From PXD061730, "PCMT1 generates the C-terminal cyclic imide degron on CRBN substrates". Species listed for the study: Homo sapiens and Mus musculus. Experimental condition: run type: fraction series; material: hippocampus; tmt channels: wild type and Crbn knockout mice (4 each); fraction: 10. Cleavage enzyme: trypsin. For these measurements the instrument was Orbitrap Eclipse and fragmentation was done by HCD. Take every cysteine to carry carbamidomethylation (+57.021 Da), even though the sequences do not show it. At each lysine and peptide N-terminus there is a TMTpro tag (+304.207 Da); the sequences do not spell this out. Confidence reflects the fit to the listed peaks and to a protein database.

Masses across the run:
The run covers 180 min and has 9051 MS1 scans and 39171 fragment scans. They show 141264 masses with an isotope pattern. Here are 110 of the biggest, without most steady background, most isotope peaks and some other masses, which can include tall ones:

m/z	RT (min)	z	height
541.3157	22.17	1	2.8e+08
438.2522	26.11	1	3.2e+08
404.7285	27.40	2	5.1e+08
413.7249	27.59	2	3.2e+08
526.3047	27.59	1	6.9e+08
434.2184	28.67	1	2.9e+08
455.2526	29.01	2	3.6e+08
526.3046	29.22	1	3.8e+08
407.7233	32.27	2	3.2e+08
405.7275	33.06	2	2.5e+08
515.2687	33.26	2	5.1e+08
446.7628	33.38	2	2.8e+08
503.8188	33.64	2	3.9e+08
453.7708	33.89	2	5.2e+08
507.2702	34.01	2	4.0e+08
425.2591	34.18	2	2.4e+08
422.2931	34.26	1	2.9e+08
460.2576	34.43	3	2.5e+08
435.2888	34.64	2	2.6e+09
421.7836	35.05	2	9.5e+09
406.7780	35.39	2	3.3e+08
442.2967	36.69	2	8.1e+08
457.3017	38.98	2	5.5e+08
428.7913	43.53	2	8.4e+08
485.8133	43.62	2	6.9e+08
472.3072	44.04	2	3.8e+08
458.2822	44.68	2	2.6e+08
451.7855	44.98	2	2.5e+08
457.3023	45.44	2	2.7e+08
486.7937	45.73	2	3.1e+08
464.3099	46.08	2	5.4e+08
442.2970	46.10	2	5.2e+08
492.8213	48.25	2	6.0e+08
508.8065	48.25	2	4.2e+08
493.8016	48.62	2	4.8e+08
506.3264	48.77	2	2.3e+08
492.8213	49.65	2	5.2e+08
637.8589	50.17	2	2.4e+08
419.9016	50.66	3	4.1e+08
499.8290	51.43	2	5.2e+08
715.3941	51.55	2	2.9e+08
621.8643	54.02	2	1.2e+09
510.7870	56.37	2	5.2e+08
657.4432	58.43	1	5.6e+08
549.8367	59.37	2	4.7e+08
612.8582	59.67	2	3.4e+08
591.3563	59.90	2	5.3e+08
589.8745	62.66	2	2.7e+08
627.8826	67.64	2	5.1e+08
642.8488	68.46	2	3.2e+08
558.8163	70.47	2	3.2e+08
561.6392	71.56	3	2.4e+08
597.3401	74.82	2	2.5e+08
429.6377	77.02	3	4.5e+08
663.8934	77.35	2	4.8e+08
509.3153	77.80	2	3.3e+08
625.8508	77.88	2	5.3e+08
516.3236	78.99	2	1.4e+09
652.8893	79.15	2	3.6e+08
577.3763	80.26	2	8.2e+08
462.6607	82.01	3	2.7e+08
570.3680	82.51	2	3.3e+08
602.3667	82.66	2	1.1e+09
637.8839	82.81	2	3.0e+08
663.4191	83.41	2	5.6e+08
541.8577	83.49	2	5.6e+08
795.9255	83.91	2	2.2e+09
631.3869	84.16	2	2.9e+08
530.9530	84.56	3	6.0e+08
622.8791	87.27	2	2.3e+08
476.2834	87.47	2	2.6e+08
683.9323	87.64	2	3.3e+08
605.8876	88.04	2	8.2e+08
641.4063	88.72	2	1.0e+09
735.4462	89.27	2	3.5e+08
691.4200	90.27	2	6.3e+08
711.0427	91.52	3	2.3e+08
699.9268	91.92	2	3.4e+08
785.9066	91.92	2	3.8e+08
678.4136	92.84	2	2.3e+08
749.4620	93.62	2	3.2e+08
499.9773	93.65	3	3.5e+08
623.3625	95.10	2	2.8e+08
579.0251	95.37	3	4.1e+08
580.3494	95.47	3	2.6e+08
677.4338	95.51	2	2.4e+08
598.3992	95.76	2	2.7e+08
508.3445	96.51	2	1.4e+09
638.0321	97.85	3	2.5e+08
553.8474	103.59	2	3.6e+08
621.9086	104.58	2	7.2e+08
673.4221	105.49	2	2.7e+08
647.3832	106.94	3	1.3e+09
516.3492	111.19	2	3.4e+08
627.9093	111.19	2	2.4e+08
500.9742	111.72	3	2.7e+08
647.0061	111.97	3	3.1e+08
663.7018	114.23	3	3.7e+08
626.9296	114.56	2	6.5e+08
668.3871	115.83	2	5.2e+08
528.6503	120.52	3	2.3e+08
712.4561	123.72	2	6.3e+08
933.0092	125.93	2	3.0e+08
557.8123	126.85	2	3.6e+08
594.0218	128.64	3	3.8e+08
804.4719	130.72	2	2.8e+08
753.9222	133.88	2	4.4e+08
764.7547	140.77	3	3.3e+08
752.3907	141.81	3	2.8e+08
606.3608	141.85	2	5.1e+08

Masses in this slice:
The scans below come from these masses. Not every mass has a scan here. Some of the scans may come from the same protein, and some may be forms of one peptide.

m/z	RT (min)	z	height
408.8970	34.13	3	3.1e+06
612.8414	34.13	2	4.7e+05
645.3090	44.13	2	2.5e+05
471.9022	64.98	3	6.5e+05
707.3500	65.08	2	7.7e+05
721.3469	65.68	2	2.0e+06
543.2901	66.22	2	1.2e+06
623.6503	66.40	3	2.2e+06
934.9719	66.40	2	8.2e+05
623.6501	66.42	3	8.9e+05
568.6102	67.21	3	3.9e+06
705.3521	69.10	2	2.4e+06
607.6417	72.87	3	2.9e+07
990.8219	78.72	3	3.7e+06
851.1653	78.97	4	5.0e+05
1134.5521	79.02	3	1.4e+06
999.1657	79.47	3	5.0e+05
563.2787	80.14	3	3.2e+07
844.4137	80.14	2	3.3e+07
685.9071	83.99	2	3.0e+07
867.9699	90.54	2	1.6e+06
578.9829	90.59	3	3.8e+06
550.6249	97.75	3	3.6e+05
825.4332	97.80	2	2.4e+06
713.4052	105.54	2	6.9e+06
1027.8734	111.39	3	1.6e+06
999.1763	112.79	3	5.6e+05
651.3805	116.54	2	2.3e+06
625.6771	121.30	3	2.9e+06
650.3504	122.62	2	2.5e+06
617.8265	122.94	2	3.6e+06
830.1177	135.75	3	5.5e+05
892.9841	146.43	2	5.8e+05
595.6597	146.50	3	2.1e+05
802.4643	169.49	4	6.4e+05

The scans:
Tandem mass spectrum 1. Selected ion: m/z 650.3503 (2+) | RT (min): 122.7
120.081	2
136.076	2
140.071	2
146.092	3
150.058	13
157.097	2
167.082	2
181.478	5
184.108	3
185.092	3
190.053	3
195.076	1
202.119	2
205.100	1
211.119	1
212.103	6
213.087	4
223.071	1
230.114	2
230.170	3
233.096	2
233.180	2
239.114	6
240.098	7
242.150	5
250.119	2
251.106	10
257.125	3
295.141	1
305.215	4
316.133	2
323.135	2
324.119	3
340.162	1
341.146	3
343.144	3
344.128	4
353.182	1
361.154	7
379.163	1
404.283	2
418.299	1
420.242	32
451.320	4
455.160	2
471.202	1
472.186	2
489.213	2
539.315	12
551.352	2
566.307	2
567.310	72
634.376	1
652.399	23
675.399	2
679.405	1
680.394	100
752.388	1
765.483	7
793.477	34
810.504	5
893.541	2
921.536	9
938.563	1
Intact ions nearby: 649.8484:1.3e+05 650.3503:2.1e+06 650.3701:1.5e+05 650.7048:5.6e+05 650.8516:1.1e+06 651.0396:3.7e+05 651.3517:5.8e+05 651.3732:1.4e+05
Best hit: DFLLQQTM [99%]
Identified fragments: 120.08 (immonium F), 150.06 (y1), 202.12 (int QT-CO), 212.10 (int QT-H2O), 230.11 (int QT), 233.10 (y2-H2O), 242.15 (int LQ), 251.11 (y2), 257.13 (int QQ), 305.22 (cleaved tag), 361.15 (y3-H2O), 379.16 (y3), 420.24 (b1), 489.21 (y4-H2O), 539.32 (a2), 567.31 (b2), 652.40 (a3), 680.39 (b3), 765.48 (a4), 793.48 (b4), 893.54 (a5), 921.54 (b5)

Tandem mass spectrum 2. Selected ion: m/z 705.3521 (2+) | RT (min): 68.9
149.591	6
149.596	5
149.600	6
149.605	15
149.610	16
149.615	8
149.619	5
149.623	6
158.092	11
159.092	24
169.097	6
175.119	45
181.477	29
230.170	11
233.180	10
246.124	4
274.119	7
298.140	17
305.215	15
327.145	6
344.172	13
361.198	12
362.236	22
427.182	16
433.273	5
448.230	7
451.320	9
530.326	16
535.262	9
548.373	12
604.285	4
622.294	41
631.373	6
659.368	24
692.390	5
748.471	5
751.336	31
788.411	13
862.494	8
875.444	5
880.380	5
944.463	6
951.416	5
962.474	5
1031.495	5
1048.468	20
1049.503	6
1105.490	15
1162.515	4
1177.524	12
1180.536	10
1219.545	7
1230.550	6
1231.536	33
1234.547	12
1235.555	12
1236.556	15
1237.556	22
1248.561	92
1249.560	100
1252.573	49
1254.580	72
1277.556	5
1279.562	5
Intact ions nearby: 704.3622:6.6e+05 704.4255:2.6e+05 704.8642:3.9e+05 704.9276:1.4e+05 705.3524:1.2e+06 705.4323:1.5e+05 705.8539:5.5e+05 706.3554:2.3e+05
Best hit: GPAEESSSWR [99%]
Identified fragments: 158.09 (y1-NH3), 159.09 (immonium W), 175.12 (y1), 298.14 (int PAE), 305.22 (cleaved tag), 344.17 (y2-NH3), 361.20 (y2), 362.24 (b1), 427.18 (int PAEE), 448.23 (y3), 530.33 (b3), 535.26 (y4), 604.29 (y5-H2O), 622.29 (y5), 631.37 (a4), 659.37 (b4), 751.34 (y6), 788.41 (b5), 875.44 (b6), 880.38 (y7), 944.46 (b7-H2O), 951.42 (y8), 962.47 (b7), 1031.50 (b8-H2O), 1048.47 (y9), 1049.50 (b8)

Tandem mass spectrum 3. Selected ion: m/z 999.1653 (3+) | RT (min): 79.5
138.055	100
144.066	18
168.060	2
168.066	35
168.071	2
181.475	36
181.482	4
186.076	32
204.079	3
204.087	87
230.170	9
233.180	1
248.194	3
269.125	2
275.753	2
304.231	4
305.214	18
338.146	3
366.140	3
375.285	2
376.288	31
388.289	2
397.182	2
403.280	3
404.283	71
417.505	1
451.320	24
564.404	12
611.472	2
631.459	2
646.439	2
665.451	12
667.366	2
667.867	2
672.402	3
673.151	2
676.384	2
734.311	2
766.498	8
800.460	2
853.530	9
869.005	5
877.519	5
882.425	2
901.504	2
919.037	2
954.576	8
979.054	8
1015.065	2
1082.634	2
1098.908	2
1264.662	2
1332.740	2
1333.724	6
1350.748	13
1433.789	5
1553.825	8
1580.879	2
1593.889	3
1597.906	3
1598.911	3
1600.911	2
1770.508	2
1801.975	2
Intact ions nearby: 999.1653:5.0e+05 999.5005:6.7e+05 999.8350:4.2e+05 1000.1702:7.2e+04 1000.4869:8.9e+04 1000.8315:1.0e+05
Best hit: VPGNQTSTTLK with an N-glycan of about 1241 Da, composition not settled [90%]
Identified fragments: 138.06 (ox HexNAc fragment), 144.07 (ox HexNAc fragment), 168.07 (ox HexNAc-2H2O), 186.08 (ox HexNAc-H2O), 204.09 (ox HexNAc), 269.13 (int PGN), 305.21 (cleaved tag), 366.14 (ox HexHexNAc), 376.29 (a1), 397.18 (int PGNQ), 404.28 (b1), 451.32 (y1), 564.40 (y2), 665.45 (y3), 667.37 (y10-NH3 2+), 667.87 (y10-NH3 2+ M+1), 672.40 (b4), 766.50 (y4), 800.46 (b5), 853.53 (y5), 877.52 (Y0 2+), 901.50 (b6), 954.58 (y6), 979.05 (Y1 2+), 1082.63 (y7), 1332.74 (y10-H2O), 1333.72 (y10-NH3), 1350.75 (y10)

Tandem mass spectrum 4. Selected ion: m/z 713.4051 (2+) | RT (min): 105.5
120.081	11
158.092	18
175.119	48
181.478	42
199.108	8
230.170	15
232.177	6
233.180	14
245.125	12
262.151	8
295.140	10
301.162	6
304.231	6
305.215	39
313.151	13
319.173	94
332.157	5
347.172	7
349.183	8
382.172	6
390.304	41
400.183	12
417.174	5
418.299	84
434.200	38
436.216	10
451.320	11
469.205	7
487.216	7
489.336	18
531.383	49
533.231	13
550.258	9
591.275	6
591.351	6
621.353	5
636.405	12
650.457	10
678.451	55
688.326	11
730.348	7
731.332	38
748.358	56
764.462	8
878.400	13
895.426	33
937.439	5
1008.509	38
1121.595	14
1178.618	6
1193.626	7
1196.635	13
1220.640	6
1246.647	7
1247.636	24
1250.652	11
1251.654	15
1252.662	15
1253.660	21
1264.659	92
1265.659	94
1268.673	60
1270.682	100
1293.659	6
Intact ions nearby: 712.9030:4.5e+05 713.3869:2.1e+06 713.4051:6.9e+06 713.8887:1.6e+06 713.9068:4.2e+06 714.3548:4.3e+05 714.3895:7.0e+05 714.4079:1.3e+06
Best hit: LLFPTNSSSR [99%]
Identified fragments: 120.08 (immonium F), 158.09 (y1-NH3), 175.12 (y1), 245.13 (y2-NH3), 262.15 (y2), 295.14 (int PTN-H2O), 305.22 (cleaved tag), 313.15 (int PTN), 332.16 (y3-NH3), 349.18 (y3), 390.30 (a1), 400.18 (int PTNS), 418.30 (b1), 436.22 (y4), 487.22 (int PTNSS), 531.38 (b2), 533.23 (y5-NH3), 550.26 (y5), 650.46 (a3), 678.45 (b3), 730.35 (y7-H2O), 731.33 (y7-NH3), 748.36 (y7), 878.40 (y8-NH3), 895.43 (y8), 1008.51 (y9)

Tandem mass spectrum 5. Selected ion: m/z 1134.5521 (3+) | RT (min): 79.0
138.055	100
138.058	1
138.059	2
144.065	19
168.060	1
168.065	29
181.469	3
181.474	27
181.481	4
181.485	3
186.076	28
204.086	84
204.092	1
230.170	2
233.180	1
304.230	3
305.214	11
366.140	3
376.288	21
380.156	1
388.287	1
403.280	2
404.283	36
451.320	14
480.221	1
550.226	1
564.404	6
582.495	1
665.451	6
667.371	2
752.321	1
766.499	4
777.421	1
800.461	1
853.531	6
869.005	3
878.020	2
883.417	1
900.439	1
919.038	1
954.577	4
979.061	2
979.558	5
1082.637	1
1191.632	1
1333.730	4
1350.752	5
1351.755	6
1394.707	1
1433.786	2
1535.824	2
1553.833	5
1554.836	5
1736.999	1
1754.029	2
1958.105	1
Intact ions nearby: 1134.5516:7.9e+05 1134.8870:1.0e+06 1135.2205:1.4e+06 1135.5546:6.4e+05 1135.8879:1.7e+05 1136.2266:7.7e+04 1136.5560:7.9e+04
Best hit: VPGNQTSTTLK, glycosylated (about 1648 Da of glycan, composition uncertain) [90%]
Identified fragments: 138.06 (ox HexNAc fragment), 144.07 (ox HexNAc fragment), 168.07 (ox HexNAc-2H2O), 186.08 (ox HexNAc-H2O), 204.09 (ox HexNAc), 305.21 (cleaved tag), 366.14 (ox HexHexNAc), 376.29 (a1), 404.28 (b1), 451.32 (y1), 564.40 (y2), 665.45 (y3), 667.37 (y10-NH3 2+), 766.50 (y4), 800.46 (b5), 853.53 (y5), 954.58 (y6), 979.06 (Y1 2+), 979.56 (Y1 2+ M+1), 1082.64 (y7), 1333.73 (y10-NH3), 1350.75 (y10), 1351.76 (y10 M+1), 1754.03 (Y0)

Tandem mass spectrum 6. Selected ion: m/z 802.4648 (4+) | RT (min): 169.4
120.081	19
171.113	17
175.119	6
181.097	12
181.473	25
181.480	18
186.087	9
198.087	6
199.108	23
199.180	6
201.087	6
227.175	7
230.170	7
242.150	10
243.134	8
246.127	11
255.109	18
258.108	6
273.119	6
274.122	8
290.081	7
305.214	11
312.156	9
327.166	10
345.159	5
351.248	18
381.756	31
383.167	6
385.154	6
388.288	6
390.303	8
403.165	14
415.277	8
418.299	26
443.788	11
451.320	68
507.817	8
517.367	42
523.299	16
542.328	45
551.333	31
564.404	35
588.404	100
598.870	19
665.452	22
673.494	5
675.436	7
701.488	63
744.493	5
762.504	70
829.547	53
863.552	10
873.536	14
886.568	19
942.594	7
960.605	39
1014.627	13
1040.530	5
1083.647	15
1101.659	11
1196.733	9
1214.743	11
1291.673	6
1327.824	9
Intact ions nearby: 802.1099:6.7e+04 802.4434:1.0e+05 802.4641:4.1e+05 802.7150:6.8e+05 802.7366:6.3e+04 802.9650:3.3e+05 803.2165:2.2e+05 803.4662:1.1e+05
Best hit: LVALQGQSLILECIAEGFPTPTIK [99%]
Identified fragments: 120.08 (immonium F), 171.11 (int VA), 181.10 (int PT-H2O), 186.09 (int QG), 199.11 (int PT), 199.18 (int LI-CO), 201.09 (int AE), 227.18 (int LI), 242.15 (int LQ), 243.13 (int LE), 246.13 (int CI-CO), 255.11 (int GQS-H2O), 258.11 (int AEG), 273.12 (int GQS), 274.12 (int CI), 290.08 (int EC), 305.21 (cleaved tag), 345.16 (int CIA), 381.76 (y4 2+), 385.15 (int LEC-H2O), 390.30 (a1), 403.17 (int LEC), 418.30 (b1), 451.32 (y1), 517.37 (b2), 564.40 (y2), 588.40 (b3), 665.45 (y3), 673.49 (a4), 701.49 (b4), 744.49 (y4-H2O), 762.50 (y4), 829.55 (b5), 863.55 (y5), 886.57 (b6), 942.59 (y6-H2O), 960.61 (y6), 1014.63 (b7), 1083.65 (b8-H2O), 1101.66 (b8), 1196.73 (b9-H2O), 1214.74 (b9), 1327.82 (b10)

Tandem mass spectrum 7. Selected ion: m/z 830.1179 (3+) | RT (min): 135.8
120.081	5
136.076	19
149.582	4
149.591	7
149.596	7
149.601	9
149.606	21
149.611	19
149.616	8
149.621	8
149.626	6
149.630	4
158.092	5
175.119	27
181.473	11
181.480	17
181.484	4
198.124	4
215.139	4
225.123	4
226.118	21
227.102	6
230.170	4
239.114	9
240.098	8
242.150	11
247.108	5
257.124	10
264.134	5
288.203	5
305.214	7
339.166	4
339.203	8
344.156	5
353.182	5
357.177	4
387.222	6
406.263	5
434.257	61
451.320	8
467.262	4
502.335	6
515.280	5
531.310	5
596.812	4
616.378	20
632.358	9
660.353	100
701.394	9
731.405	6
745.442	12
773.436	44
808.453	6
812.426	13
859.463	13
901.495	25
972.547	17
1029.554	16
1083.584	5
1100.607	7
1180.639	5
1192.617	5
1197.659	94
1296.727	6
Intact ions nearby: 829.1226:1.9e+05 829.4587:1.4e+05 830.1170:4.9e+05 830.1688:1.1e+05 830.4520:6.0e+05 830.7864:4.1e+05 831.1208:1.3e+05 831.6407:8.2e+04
Best hit: EPELQQYVPQLQN(+0.98)NTILR [95%]
Identified fragments: 136.08 (immonium Y), 158.09 (y1-NH3), 175.12 (y1), 198.12 (int PQ-CO), 215.14 (int TI), 226.12 (int PQ), 227.10 (int PE), 242.15 (int LQ), 257.12 (int QQ), 288.20 (y2), 305.21 (cleaved tag), 339.20 (int PQL), 357.18 (int LQN(+0.98)), 406.26 (a1), 434.26 (b1), 467.26 (int PQLQ), 502.34 (y4), 531.31 (b2), 616.38 (y5), 632.36 (a3), 660.35 (b3), 731.41 (y6), 745.44 (a4), 773.44 (b4), 859.46 (y7), 901.50 (b5), 972.55 (y8), 1029.55 (b6), 1083.58 (y9-NH3), 1100.61 (y9), 1180.64 (y10-NH3), 1192.62 (b7), 1197.66 (y10), 1296.73 (y11)

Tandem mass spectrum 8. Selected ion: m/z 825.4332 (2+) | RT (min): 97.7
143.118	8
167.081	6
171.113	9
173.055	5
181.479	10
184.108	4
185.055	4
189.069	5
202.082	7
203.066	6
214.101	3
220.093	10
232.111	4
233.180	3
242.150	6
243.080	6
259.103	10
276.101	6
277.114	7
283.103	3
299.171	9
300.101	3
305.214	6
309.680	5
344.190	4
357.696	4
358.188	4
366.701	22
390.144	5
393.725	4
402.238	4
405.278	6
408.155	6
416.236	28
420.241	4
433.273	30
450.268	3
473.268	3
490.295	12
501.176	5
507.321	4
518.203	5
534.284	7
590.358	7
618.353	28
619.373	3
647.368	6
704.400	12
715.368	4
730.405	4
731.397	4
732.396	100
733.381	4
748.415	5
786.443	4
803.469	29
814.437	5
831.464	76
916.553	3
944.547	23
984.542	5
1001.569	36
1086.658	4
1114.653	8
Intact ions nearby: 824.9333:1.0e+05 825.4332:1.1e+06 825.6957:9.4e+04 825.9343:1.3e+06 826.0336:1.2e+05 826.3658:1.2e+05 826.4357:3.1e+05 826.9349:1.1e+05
Best hit: QGQNVIGLQMGSN [99%]
Identified fragments: 143.12 (int IG-CO), 171.11 (int IG), 189.07 (int MG), 202.08 (y2-H2O), 203.07 (y2-NH3), 220.09 (y2), 242.15 (int LQ), 259.10 (y3-H2O), 276.10 (int MGS), 277.11 (y3), 299.17 (int GLQ), 305.21 (cleaved tag), 390.14 (y4-H2O), 405.28 (a1), 408.16 (y4), 433.27 (b1), 473.27 (b2-NH3), 490.30 (b2), 518.20 (y5-H2O), 590.36 (a3), 618.35 (b3), 704.40 (a4), 715.37 (b4-NH3), 732.40 (b4), 803.47 (a5), 814.44 (b5-NH3), 831.46 (b5), 916.55 (a6), 944.55 (b6), 984.54 (b7-NH3), 1001.57 (b7), 1086.66 (a8), 1114.65 (b8)

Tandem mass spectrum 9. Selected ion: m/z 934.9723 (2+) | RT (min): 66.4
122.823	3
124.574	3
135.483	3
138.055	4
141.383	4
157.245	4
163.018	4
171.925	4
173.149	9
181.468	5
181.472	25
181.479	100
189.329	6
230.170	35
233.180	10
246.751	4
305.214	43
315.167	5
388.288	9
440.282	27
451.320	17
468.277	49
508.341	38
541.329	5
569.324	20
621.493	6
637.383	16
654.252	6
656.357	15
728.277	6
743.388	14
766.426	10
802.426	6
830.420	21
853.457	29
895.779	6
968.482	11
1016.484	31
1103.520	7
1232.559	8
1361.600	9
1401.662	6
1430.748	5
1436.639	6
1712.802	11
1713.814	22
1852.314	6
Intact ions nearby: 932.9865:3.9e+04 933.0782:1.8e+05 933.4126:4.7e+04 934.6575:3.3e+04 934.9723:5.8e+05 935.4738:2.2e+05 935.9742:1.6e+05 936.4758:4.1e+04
Best hit: YTSSSADSEEGK [99%]
Identified fragments: 305.21 (cleaved tag), 440.28 (a1), 451.32 (y1), 468.28 (b1), 508.34 (y2), 541.33 (a2), 569.32 (b2), 637.38 (y3), 656.36 (b3), 743.39 (b4), 766.43 (y4), 802.43 (a5), 830.42 (b5), 853.46 (y5), 968.48 (y6), 1016.48 (b7), 1103.52 (b8), 1232.56 (b9), 1361.60 (b10), 1401.66 (y11)

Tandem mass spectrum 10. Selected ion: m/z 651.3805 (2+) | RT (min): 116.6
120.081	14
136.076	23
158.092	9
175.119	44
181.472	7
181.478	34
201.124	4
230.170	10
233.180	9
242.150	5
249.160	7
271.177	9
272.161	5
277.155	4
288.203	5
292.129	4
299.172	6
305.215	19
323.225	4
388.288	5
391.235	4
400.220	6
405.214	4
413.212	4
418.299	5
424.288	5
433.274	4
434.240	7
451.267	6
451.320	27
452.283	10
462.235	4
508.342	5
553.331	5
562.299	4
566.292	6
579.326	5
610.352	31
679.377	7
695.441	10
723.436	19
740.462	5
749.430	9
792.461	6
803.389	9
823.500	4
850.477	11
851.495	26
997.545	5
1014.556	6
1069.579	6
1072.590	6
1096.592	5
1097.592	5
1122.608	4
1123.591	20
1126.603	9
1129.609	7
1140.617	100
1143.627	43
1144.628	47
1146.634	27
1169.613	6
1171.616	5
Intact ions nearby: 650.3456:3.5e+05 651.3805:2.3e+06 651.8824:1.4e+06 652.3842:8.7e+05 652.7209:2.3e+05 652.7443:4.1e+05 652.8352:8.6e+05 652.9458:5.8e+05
Best hit: FTGLQYLR [99%]
Identified fragments: 120.08 (immonium F), 136.08 (immonium Y), 158.09 (y1-NH3), 175.12 (y1), 271.18 (y2-NH3), 272.16 (int TGL), 288.20 (y2), 299.17 (int GLQ), 305.22 (cleaved tag), 400.22 (int TGLQ), 405.21 (int LQY), 424.29 (a1), 434.24 (y3-NH3), 451.27 (y3), 452.28 (b1), 462.24 (int GLQY), 553.33 (b2), 562.30 (y4-NH3), 579.33 (y4), 610.35 (b3), 695.44 (a4), 723.44 (b4), 749.43 (y6), 823.50 (a5), 850.48 (y7), 851.50 (b5), 1014.56 (b6)

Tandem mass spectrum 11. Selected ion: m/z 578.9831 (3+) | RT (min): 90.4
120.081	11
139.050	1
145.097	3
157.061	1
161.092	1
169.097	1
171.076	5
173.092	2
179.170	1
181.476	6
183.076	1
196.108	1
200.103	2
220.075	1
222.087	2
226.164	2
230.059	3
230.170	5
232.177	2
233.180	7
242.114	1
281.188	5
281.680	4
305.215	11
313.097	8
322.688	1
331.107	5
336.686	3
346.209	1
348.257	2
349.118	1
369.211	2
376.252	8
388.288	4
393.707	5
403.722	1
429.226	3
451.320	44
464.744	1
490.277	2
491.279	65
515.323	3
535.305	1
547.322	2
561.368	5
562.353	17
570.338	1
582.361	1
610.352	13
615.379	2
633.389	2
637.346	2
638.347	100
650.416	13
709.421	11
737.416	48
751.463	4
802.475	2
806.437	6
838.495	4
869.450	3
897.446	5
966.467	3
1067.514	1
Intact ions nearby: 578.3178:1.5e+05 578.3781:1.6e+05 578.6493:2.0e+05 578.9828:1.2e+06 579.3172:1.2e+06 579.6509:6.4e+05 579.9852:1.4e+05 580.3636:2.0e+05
Best hit: ADFVCSTAQK [99%]
Identified fragments: 120.08 (immonium F), 145.10 (int TA-CO), 173.09 (int TA), 200.10 (int AQ), 226.16 (y1 2+), 281.68 (y2-NH3 2+), 305.22 (cleaved tag), 331.11 (int CST-H2O), 348.26 (a1), 349.12 (int CST), 376.25 (b1), 451.32 (y1), 491.28 (b2), 561.37 (y2-H2O), 562.35 (y2-NH3), 610.35 (a3), 633.39 (y3-NH3), 638.35 (b3), 650.42 (y3), 709.42 (a4), 737.42 (b4), 751.46 (y4), 838.50 (y5), 869.45 (a5), 897.45 (b5), 966.47 (b6-H2O), 1067.51 (b7-H2O)

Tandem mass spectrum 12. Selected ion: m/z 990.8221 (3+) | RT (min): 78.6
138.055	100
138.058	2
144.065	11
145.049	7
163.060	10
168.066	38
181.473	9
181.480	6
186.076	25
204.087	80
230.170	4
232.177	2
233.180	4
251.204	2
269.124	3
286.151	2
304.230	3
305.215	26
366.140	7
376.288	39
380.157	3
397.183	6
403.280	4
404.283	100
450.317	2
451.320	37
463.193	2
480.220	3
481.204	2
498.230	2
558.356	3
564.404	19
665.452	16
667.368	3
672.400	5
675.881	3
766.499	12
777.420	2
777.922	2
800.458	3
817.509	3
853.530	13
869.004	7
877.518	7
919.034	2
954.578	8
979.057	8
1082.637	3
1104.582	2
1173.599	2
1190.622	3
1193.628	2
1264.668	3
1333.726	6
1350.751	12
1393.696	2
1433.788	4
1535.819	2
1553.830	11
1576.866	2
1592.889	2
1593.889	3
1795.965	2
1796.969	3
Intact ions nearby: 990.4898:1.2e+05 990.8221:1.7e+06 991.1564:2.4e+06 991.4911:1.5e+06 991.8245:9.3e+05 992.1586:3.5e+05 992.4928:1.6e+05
Best hit: VPGN(+1216.42)QTSTTLK [90%]
Identified fragments: 138.06 (ox HexNAc fragment), 144.07 (ox HexNAc fragment), 168.07 (ox HexNAc-2H2O), 186.08 (ox HexNAc-H2O), 204.09 (ox HexNAc), 269.12 (int PGN), 305.22 (cleaved tag), 366.14 (ox HexHexNAc), 376.29 (a1), 397.18 (int PGNQ), 404.28 (b1), 451.32 (y1), 498.23 (int PGNQT), 558.36 (b3), 564.40 (y2), 665.45 (y3), 667.37 (y10-NH3 2+), 672.40 (b4), 675.88 (y10 2+), 766.50 (y4), 800.46 (b5), 853.53 (y5), 877.52 (Y0 2+), 954.58 (y6), 979.06 (Y1 2+), 1082.64 (y7), 1173.60 (b9-NH3), 1190.62 (b9), 1333.73 (y10-NH3), 1350.75 (y10)

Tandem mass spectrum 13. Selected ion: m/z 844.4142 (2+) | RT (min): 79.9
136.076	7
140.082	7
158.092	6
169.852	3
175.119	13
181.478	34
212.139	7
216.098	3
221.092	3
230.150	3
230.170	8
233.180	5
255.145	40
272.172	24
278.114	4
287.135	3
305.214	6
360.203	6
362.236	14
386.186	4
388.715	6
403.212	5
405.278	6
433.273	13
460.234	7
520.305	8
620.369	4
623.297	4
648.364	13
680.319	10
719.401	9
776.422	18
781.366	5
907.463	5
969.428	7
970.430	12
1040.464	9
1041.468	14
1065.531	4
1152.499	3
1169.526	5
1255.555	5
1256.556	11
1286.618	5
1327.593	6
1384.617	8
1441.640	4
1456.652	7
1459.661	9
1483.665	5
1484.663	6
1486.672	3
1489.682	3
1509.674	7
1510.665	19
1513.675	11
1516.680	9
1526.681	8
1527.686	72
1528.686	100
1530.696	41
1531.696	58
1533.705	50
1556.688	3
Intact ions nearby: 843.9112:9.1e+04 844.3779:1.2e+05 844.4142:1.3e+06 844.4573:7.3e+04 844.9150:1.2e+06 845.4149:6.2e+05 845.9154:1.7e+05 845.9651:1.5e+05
Best hit: GASQAGMTGYGMPR [99%]
Identified fragments: 136.08 (immonium Y), 158.09 (y1-NH3), 175.12 (y1), 255.15 (y2-NH3), 272.17 (y2), 278.11 (int GYG), 287.14 (int ASQ), 305.21 (cleaved tag), 362.24 (b1), 386.19 (y3-NH3), 403.21 (y3), 405.28 (a2), 433.27 (b2), 460.23 (y4), 520.31 (b3), 620.37 (a4), 623.30 (y5), 648.36 (b4), 680.32 (y6), 719.40 (b5), 776.42 (b6), 781.37 (y7), 907.46 (b7), 969.43 (y9), 1040.46 (y10), 1065.53 (b9), 1255.56 (y12)

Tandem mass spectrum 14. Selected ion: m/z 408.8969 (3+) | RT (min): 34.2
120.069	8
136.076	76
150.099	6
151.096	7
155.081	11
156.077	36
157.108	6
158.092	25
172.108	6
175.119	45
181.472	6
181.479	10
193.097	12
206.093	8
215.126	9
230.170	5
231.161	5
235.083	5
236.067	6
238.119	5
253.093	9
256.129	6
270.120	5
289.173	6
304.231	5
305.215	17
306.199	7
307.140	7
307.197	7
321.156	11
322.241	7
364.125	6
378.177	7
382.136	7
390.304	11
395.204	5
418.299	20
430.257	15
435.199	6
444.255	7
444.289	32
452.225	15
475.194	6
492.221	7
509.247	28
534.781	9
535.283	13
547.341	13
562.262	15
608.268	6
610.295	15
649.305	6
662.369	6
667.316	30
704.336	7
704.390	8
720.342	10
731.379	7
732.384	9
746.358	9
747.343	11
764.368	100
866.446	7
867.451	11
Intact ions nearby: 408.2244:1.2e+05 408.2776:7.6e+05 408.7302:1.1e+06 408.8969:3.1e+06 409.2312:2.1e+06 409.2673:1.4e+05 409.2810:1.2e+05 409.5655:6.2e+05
Best hit: RPGTGGGYR [99%]
Identified fragments: 136.08 (immonium Y), 155.08 (int PG), 157.11 (y1-H2O), 158.09 (y1-NH3), 175.12 (y1), 231.16 (b1 2+), 238.12 (int PGT-H2O), 256.13 (int PGT), 305.22 (cleaved tag), 321.16 (y2-NH3), 378.18 (y3-NH3), 395.20 (y3), 435.20 (y4-NH3), 444.26 (b7 2+), 452.23 (y4), 492.22 (y5-NH3), 509.25 (y5), 610.30 (y6), 649.31 (y7-H2O), 667.32 (y7), 746.36 (y8-H2O), 747.34 (y8-NH3), 764.37 (y8)

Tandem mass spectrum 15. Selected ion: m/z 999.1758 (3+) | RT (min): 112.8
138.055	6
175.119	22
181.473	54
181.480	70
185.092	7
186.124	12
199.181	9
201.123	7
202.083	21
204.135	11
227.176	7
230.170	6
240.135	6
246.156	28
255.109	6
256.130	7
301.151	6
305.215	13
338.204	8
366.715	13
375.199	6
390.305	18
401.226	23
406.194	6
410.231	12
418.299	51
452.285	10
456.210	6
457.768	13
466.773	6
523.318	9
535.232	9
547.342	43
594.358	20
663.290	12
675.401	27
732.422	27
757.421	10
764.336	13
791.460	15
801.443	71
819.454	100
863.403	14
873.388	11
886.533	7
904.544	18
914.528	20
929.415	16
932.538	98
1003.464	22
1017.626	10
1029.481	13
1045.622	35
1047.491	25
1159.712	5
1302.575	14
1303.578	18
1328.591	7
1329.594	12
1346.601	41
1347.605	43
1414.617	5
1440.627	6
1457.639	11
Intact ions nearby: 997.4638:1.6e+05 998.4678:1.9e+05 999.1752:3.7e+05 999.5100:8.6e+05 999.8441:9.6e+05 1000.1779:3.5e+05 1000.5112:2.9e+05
Best hit: IEQGSLILSNVQPTDTMVTQCEAR as its M+1 isotope [75%]; else IEQGSLILSN(+0.98)VQPTDTMVTQCEAR [20%]
Identified fragments for the leading candidate: 175.12 (y1), 199.18 (int LI-CO), 201.12 (int SL), 202.08 (int SN), 227.18 (int LI), 246.16 (y2), 301.15 (int SNV), 305.22 (cleaved tag), 375.20 (y3), 390.31 (a1), 418.30 (b1), 535.23 (y4), 547.34 (b2), 663.29 (y5), 675.40 (b3), 732.42 (b4), 764.34 (y6), 791.46 (a5), 801.44 (b5-H2O), 819.45 (b5), 863.40 (y7), 904.54 (a6), 914.53 (b6-H2O), 932.54 (b6), 1017.63 (a7), 1045.62 (b7)

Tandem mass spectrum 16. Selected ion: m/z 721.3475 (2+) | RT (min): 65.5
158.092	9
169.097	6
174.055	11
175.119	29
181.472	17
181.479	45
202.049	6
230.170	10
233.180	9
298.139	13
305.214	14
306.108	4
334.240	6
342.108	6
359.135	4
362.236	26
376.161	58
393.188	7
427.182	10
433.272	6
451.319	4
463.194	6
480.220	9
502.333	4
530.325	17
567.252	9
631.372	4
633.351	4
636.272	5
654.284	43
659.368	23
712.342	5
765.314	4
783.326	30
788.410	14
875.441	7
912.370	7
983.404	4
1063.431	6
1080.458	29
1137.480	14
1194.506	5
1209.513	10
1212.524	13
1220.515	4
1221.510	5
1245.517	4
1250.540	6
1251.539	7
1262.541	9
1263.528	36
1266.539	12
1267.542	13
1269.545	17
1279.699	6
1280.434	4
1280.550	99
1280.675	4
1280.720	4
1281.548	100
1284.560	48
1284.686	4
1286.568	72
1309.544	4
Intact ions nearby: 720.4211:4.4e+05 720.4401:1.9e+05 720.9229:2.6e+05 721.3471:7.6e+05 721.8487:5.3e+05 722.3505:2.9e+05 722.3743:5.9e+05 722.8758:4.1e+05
Compared with scan 2, the neutral mass is about 31.99 Da heavier. Recurring here: that scan's b1, b3, b4, b5, b6 and y1. Moved by the same mass: scan 2's y2 to 393.19, y3 to 480.22, y4 to 567.25, y5 to 654.28, y6 to 783.33.
Best hit: GPAEESSSW(+31.99)R [90%]
Identified fragments: 158.09 (y1-NH3), 175.12 (y1), 298.14 (int PAE), 305.21 (cleaved tag), 334.24 (a1), 362.24 (b1), 376.16 (y2-NH3), 393.19 (y2), 427.18 (int PAEE), 463.19 (y3-NH3), 480.22 (y3), 502.33 (a3), 530.33 (b3), 567.25 (y4), 631.37 (a4), 636.27 (y5-H2O), 654.28 (y5), 659.37 (b4), 712.34 (prec-H2O 2+), 765.31 (y6-H2O), 783.33 (y6), 788.41 (b5), 875.44 (b6), 912.37 (y7), 983.40 (y8), 1063.43 (y9-NH3), 1080.46 (y9)

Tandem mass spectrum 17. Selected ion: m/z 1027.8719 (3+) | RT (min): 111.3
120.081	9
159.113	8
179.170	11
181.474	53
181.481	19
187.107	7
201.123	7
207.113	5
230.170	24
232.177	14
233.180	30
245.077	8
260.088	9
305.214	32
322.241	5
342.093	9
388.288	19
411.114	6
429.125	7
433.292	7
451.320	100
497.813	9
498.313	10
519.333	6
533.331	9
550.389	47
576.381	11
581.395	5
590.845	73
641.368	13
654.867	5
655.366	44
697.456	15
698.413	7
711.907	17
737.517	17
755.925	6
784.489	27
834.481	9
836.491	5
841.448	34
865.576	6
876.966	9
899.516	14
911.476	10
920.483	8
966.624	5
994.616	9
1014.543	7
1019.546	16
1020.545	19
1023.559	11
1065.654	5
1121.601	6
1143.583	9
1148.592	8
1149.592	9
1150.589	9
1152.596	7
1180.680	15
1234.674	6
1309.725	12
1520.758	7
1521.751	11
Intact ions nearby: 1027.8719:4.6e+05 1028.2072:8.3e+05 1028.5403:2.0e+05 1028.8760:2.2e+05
Best hit: KQEADELSGDASVEDDSFVK [99%]
Identified fragments: 120.08 (immonium F), 159.11 (int SV-CO), 187.11 (int SV), 201.12 (int LS), 245.08 (int DE), 260.09 (int SGD), 305.21 (cleaved tag), 433.29 (b2 2+), 451.32 (y1), 497.81 (b3 2+), 498.31 (b3 2+ M+1), 533.33 (b4 2+), 550.39 (y2), 590.85 (b5 2+), 655.37 (b6 2+), 697.46 (y3), 711.91 (b7 2+), 737.52 (b1), 784.49 (y4), 841.45 (b10 2+), 865.58 (b2), 876.97 (b11 2+), 899.52 (y5), 911.48 (b12-H2O 2+), 920.48 (b12 2+), 966.62 (a3), 994.62 (b3), 1014.54 (y6), 1065.65 (b4), 1143.58 (y7), 1180.68 (b5), 1309.73 (b6)

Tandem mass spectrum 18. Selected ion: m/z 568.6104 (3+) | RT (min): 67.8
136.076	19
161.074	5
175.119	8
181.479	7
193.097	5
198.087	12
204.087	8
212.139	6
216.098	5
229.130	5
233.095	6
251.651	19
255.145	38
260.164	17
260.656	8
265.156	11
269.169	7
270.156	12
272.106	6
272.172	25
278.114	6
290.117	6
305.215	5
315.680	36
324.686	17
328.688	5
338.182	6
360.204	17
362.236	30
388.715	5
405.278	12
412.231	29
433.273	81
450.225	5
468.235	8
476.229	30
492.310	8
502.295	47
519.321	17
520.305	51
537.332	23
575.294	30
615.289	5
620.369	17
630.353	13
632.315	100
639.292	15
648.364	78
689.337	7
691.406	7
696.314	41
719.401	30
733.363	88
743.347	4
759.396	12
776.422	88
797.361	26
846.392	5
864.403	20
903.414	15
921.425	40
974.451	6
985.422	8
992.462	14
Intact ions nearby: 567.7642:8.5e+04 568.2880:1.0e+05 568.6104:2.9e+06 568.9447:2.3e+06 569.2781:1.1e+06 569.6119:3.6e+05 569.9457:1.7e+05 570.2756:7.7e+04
Against scan 13, the neutral mass is about 16.00 Da heavier. Recurring here: scan 13's b1, b2, b3, b4, b5, b6, y1 and y2. Moved by the same mass: scan 13's y4 to 476.23, y5 to 639.29, y6 to 696.31, y7 to 797.36, y9 to 985.42.
Best hit: GASQAGMTGYGM(+15.99)PR [99%]
Identified fragments: 136.08 (immonium Y), 175.12 (y1), 198.09 (int SQ-H2O), 216.10 (int SQ), 233.10 (int MT), 255.15 (y2-NH3), 272.11 (int GMT-H2O), 272.17 (y2), 278.11 (int GYG), 290.12 (int GMT), 305.22 (cleaved tag), 362.24 (b1), 405.28 (a2), 412.23 (y4-CH4SO), 433.27 (b2), 476.23 (y4), 492.31 (a3), 502.30 (b3-H2O), 520.31 (b3), 575.29 (y5-CH4SO), 620.37 (a4), 630.35 (b4-H2O), 632.32 (y6-CH4SO), 639.29 (y5), 648.36 (b4), 691.41 (a5), 696.31 (y6), 719.40 (b5), 733.36 (y7-CH4SO), 759.40 (b6-NH3), 776.42 (b6), 797.36 (y7), 864.40 (y8-CH4SO), 921.43 (y9-CH4SO), 985.42 (y9), 992.46 (y10-CH4SO)

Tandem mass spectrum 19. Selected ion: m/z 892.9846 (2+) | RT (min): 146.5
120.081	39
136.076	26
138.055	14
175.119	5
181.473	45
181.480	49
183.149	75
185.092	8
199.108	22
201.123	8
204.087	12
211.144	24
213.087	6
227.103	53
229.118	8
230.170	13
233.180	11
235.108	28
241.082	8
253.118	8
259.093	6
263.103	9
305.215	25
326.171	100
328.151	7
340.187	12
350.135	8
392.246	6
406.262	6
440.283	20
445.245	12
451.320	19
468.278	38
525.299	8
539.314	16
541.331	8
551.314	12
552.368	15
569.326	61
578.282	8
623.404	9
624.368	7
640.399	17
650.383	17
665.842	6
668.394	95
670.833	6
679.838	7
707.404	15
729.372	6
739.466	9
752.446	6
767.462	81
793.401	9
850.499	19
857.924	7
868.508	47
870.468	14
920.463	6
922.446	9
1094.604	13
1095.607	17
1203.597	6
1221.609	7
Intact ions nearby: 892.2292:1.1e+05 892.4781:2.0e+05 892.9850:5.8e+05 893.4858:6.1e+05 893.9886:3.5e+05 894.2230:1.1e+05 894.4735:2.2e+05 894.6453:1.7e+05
Best hit: YTVVTPELPIDFS [90%]
Identified fragments: 120.08 (immonium F), 136.08 (immonium Y), 183.15 (int LP-CO), 199.11 (int TP), 201.12 (int TV), 211.14 (int LP), 227.10 (int PE), 229.12 (int ID), 235.11 (y2-H2O), 253.12 (y2), 263.10 (int DF), 305.22 (cleaved tag), 326.17 (int PID), 328.15 (int TPE), 340.19 (int PEL), 350.14 (y3-H2O), 440.28 (a1), 468.28 (b1), 541.33 (a2), 551.31 (b2-H2O), 569.33 (b2), 578.28 (y5), 640.40 (a3), 650.38 (b3-H2O), 668.39 (b3), 739.47 (a4), 767.46 (b4), 850.50 (b5-H2O), 868.51 (b5), 1094.60 (b7), 1095.61 (b7 M+1)

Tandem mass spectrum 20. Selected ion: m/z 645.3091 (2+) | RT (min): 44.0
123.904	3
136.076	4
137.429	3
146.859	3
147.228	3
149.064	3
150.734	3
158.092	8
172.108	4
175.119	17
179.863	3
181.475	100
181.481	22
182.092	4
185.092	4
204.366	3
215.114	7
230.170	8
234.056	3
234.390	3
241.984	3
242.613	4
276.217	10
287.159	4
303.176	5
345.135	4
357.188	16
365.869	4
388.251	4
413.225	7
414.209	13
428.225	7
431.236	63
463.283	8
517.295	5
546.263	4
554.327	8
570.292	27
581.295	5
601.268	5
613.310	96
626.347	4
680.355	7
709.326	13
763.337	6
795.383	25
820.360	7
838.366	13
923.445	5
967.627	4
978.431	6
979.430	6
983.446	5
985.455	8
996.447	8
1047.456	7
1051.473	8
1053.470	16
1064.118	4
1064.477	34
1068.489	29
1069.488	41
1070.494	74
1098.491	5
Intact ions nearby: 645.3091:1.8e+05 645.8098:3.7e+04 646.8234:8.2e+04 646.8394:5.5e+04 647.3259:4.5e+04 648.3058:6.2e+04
Best hit: M(+15.99)EYDQAGR [99%]
Identified fragments: 136.08 (immonium Y), 158.09 (y1-NH3), 175.12 (y1), 215.11 (y2-NH3), 303.18 (y3), 413.23 (y4-H2O), 414.21 (y4-NH3), 431.24 (y4), 517.30 (b2-CH4SO), 546.26 (y5), 581.30 (b2), 613.31 (prec-CH4SO 2+), 680.36 (b3-CH4SO), 709.33 (y6), 795.38 (b4-CH4SO), 820.36 (y7-H2O), 838.37 (y7), 923.45 (b5-CH4SO)

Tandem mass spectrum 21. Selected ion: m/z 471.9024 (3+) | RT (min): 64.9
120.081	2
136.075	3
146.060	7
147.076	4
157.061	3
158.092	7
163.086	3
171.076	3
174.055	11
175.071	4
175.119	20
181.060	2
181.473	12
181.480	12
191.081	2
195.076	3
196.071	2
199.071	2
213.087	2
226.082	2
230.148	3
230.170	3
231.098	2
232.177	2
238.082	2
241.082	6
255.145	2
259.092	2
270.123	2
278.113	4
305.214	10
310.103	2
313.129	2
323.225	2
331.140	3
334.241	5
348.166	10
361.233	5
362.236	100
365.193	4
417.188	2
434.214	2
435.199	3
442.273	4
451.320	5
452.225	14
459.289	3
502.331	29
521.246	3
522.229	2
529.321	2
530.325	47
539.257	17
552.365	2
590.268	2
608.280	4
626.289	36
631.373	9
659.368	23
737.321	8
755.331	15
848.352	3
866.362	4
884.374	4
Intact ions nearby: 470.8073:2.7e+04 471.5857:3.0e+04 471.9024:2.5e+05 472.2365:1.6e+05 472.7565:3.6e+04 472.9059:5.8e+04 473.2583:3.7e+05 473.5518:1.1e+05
Against scan 2, this peptide measures about 4.00 Da heavier. Shared peaks include scan 2's b1, b3, b4 and y1. Moved by the same mass: scan 2's y2 to 365.19, y3 to 452.23, y4 to 539.26, y5 to 626.29, y6 to 755.33.
Best hit: GPAEESSSW(+3.99)R [90%]
Identified fragments: 147.08 (int SS-CO), 157.06 (int SS-H2O), 158.09 (y1-NH3), 175.07 (int SS), 175.12 (y1), 231.10 (int EE-CO), 241.08 (int EE-H2O), 259.09 (int EE), 278.11 (int SW(+3.99)), 305.21 (cleaved tag), 334.24 (a1), 348.17 (y2-NH3), 362.24 (b1), 365.19 (y2), 434.21 (y3-H2O), 435.20 (y3-NH3), 452.23 (y3), 459.29 (b2), 502.33 (a3), 521.25 (y4-H2O), 522.23 (y4-NH3), 530.33 (b3), 539.26 (y4), 608.28 (y5-H2O), 626.29 (y5), 631.37 (a4), 659.37 (b4), 737.32 (y6-H2O), 755.33 (y6), 866.36 (y7-H2O), 884.37 (y7)

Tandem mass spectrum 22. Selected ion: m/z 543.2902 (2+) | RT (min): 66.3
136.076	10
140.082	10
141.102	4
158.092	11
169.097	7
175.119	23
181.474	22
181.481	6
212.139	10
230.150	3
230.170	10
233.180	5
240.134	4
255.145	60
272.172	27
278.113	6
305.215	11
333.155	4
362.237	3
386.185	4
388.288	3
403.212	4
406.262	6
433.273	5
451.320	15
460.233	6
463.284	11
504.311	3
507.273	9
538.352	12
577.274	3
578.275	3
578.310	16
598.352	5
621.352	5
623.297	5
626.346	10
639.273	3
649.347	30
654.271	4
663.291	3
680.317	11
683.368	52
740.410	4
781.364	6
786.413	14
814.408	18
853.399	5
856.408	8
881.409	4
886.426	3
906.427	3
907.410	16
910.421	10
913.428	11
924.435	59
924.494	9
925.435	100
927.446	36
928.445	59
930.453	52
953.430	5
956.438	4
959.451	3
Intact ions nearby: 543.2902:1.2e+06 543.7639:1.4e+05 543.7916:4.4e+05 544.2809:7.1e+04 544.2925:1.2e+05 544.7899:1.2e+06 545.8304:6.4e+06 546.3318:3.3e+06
Compared with scan 13, the neutral mass is about 602.25 Da lighter. The peaks in common include scan 13's y1, y2, y3, y4, y5 and y6. Moved by the same mass: that scan's b9 to 463.28 (b2 here).
Best hit: TGYGMPR [99%]
Identified fragments: 136.08 (immonium Y), 158.09 (y1-NH3), 175.12 (y1), 255.15 (y2-NH3), 272.17 (y2), 278.11 (int GYG), 305.22 (cleaved tag), 386.19 (y3-NH3), 403.21 (y3), 406.26 (b1), 460.23 (y4), 463.28 (b2), 598.35 (a3), 623.30 (y5), 626.35 (b3), 663.29 (y6-NH3), 680.32 (y6), 683.37 (b4), 786.41 (a5), 814.41 (b5)

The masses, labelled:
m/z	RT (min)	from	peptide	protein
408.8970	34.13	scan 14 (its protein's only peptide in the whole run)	RPGTGGGYR	Shisa7 (rests on one peptide)
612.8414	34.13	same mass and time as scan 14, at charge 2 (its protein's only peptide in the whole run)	RPGTGGGYR	Shisa7 (rests on one peptide)
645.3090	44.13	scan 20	M(+15.99)EYDQAGR	Tenm4
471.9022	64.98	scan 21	GPAEESSSW(+3.99)R	Eif3a
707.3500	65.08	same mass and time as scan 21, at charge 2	GPAEESSSW(+3.99)R	Eif3a
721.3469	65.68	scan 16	GPAEESSSW(+31.99)R	Eif3a
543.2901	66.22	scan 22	TGYGMPR	Tagln3 (or a close relative)
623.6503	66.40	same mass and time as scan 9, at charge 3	YTSSSADSEEGK	Tenm4
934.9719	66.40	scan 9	YTSSSADSEEGK	Tenm4
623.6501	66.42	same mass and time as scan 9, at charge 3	YTSSSADSEEGK	Tenm4
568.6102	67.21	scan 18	GASQAGMTGYGM(+15.99)PR	Tagln3 (or a close relative)
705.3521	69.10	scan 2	GPAEESSSWR	Eif3a
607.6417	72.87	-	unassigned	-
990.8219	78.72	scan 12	VPGN(+1216.42)QTSTTLK	L1cam
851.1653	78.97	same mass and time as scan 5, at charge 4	VPGNQTSTTLK with an N-glycan of about 1648 Da, composition not settled	L1cam
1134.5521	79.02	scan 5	VPGNQTSTTLK plus an N-glycan near 1648 Da; its composition is open	L1cam
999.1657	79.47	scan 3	VPGNQTSTTLK, glycosylated (about 1241 Da of glycan, composition uncertain)	L1cam
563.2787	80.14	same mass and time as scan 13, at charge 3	GASQAGMTGYGMPR	Tagln3 (or a close relative)
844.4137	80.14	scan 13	GASQAGMTGYGMPR	Tagln3 (or a close relative)
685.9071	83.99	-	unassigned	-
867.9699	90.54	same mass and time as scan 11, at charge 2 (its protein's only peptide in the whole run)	ADFVCSTAQK	Anln (rests on one peptide)
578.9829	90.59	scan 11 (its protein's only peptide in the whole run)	ADFVCSTAQK	Anln (rests on one peptide)
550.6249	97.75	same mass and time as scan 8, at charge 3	QGQNVIGLQMGSN	Tagln3
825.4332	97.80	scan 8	QGQNVIGLQMGSN	Tagln3
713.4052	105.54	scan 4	LLFPTNSSSR	L1cam
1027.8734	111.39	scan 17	KQEADELSGDASVEDDSFVK	Sltm
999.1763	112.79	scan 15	IEQGSLILSNVQPTDTMVTQCEAR as its M+1 isotope (uncertain)	L1cam
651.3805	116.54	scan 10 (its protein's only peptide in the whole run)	FTGLQYLR	Lum (rests on one peptide)
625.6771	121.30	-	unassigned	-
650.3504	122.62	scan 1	DFLLQQTM	Glo1
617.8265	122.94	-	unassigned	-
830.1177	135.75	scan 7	EPELQQYVPQLQN(+0.98)NTILR	Eif3a
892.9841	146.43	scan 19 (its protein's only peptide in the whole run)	YTVVTPELPIDFS	Tmem135 (rests on one peptide)
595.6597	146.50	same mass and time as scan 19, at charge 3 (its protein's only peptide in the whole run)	YTVVTPELPIDFS	Tmem135 (rests on one peptide)
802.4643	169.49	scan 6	LVALQGQSLILECIAEGFPTPTIK	L1cam

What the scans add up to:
- Scans 2, 7, 16 and 21: 2 peptides of Eukaryotic translation initiation factor 3 subunit A (Eif3a, P23116). These scans cover residues 421-438 and 1212-1221 of its 1344 residues.
- Scans 3, 4, 5, 6, 12 and 15: 4 peptides of Neural cell adhesion molecule L1 (L1cam, P11627). These scans cover residues 241-274, 383-406 and 667-677 of its 1260 residues.
- Scans 8, 13, 18 and 22: 3 peptides of Transgelin-3 (Tagln3, Q9R1Q8). These scans cover residues 169-181 and 183-196 of its 199 residues. 2 of the peptides could also come from a close relative.
- Scans 9 and 20: 2 peptides of Teneurin-4 (Tenm4, Q3UHK6). These scans cover residues 22-33 and 1907-1914 of its 2771 residues.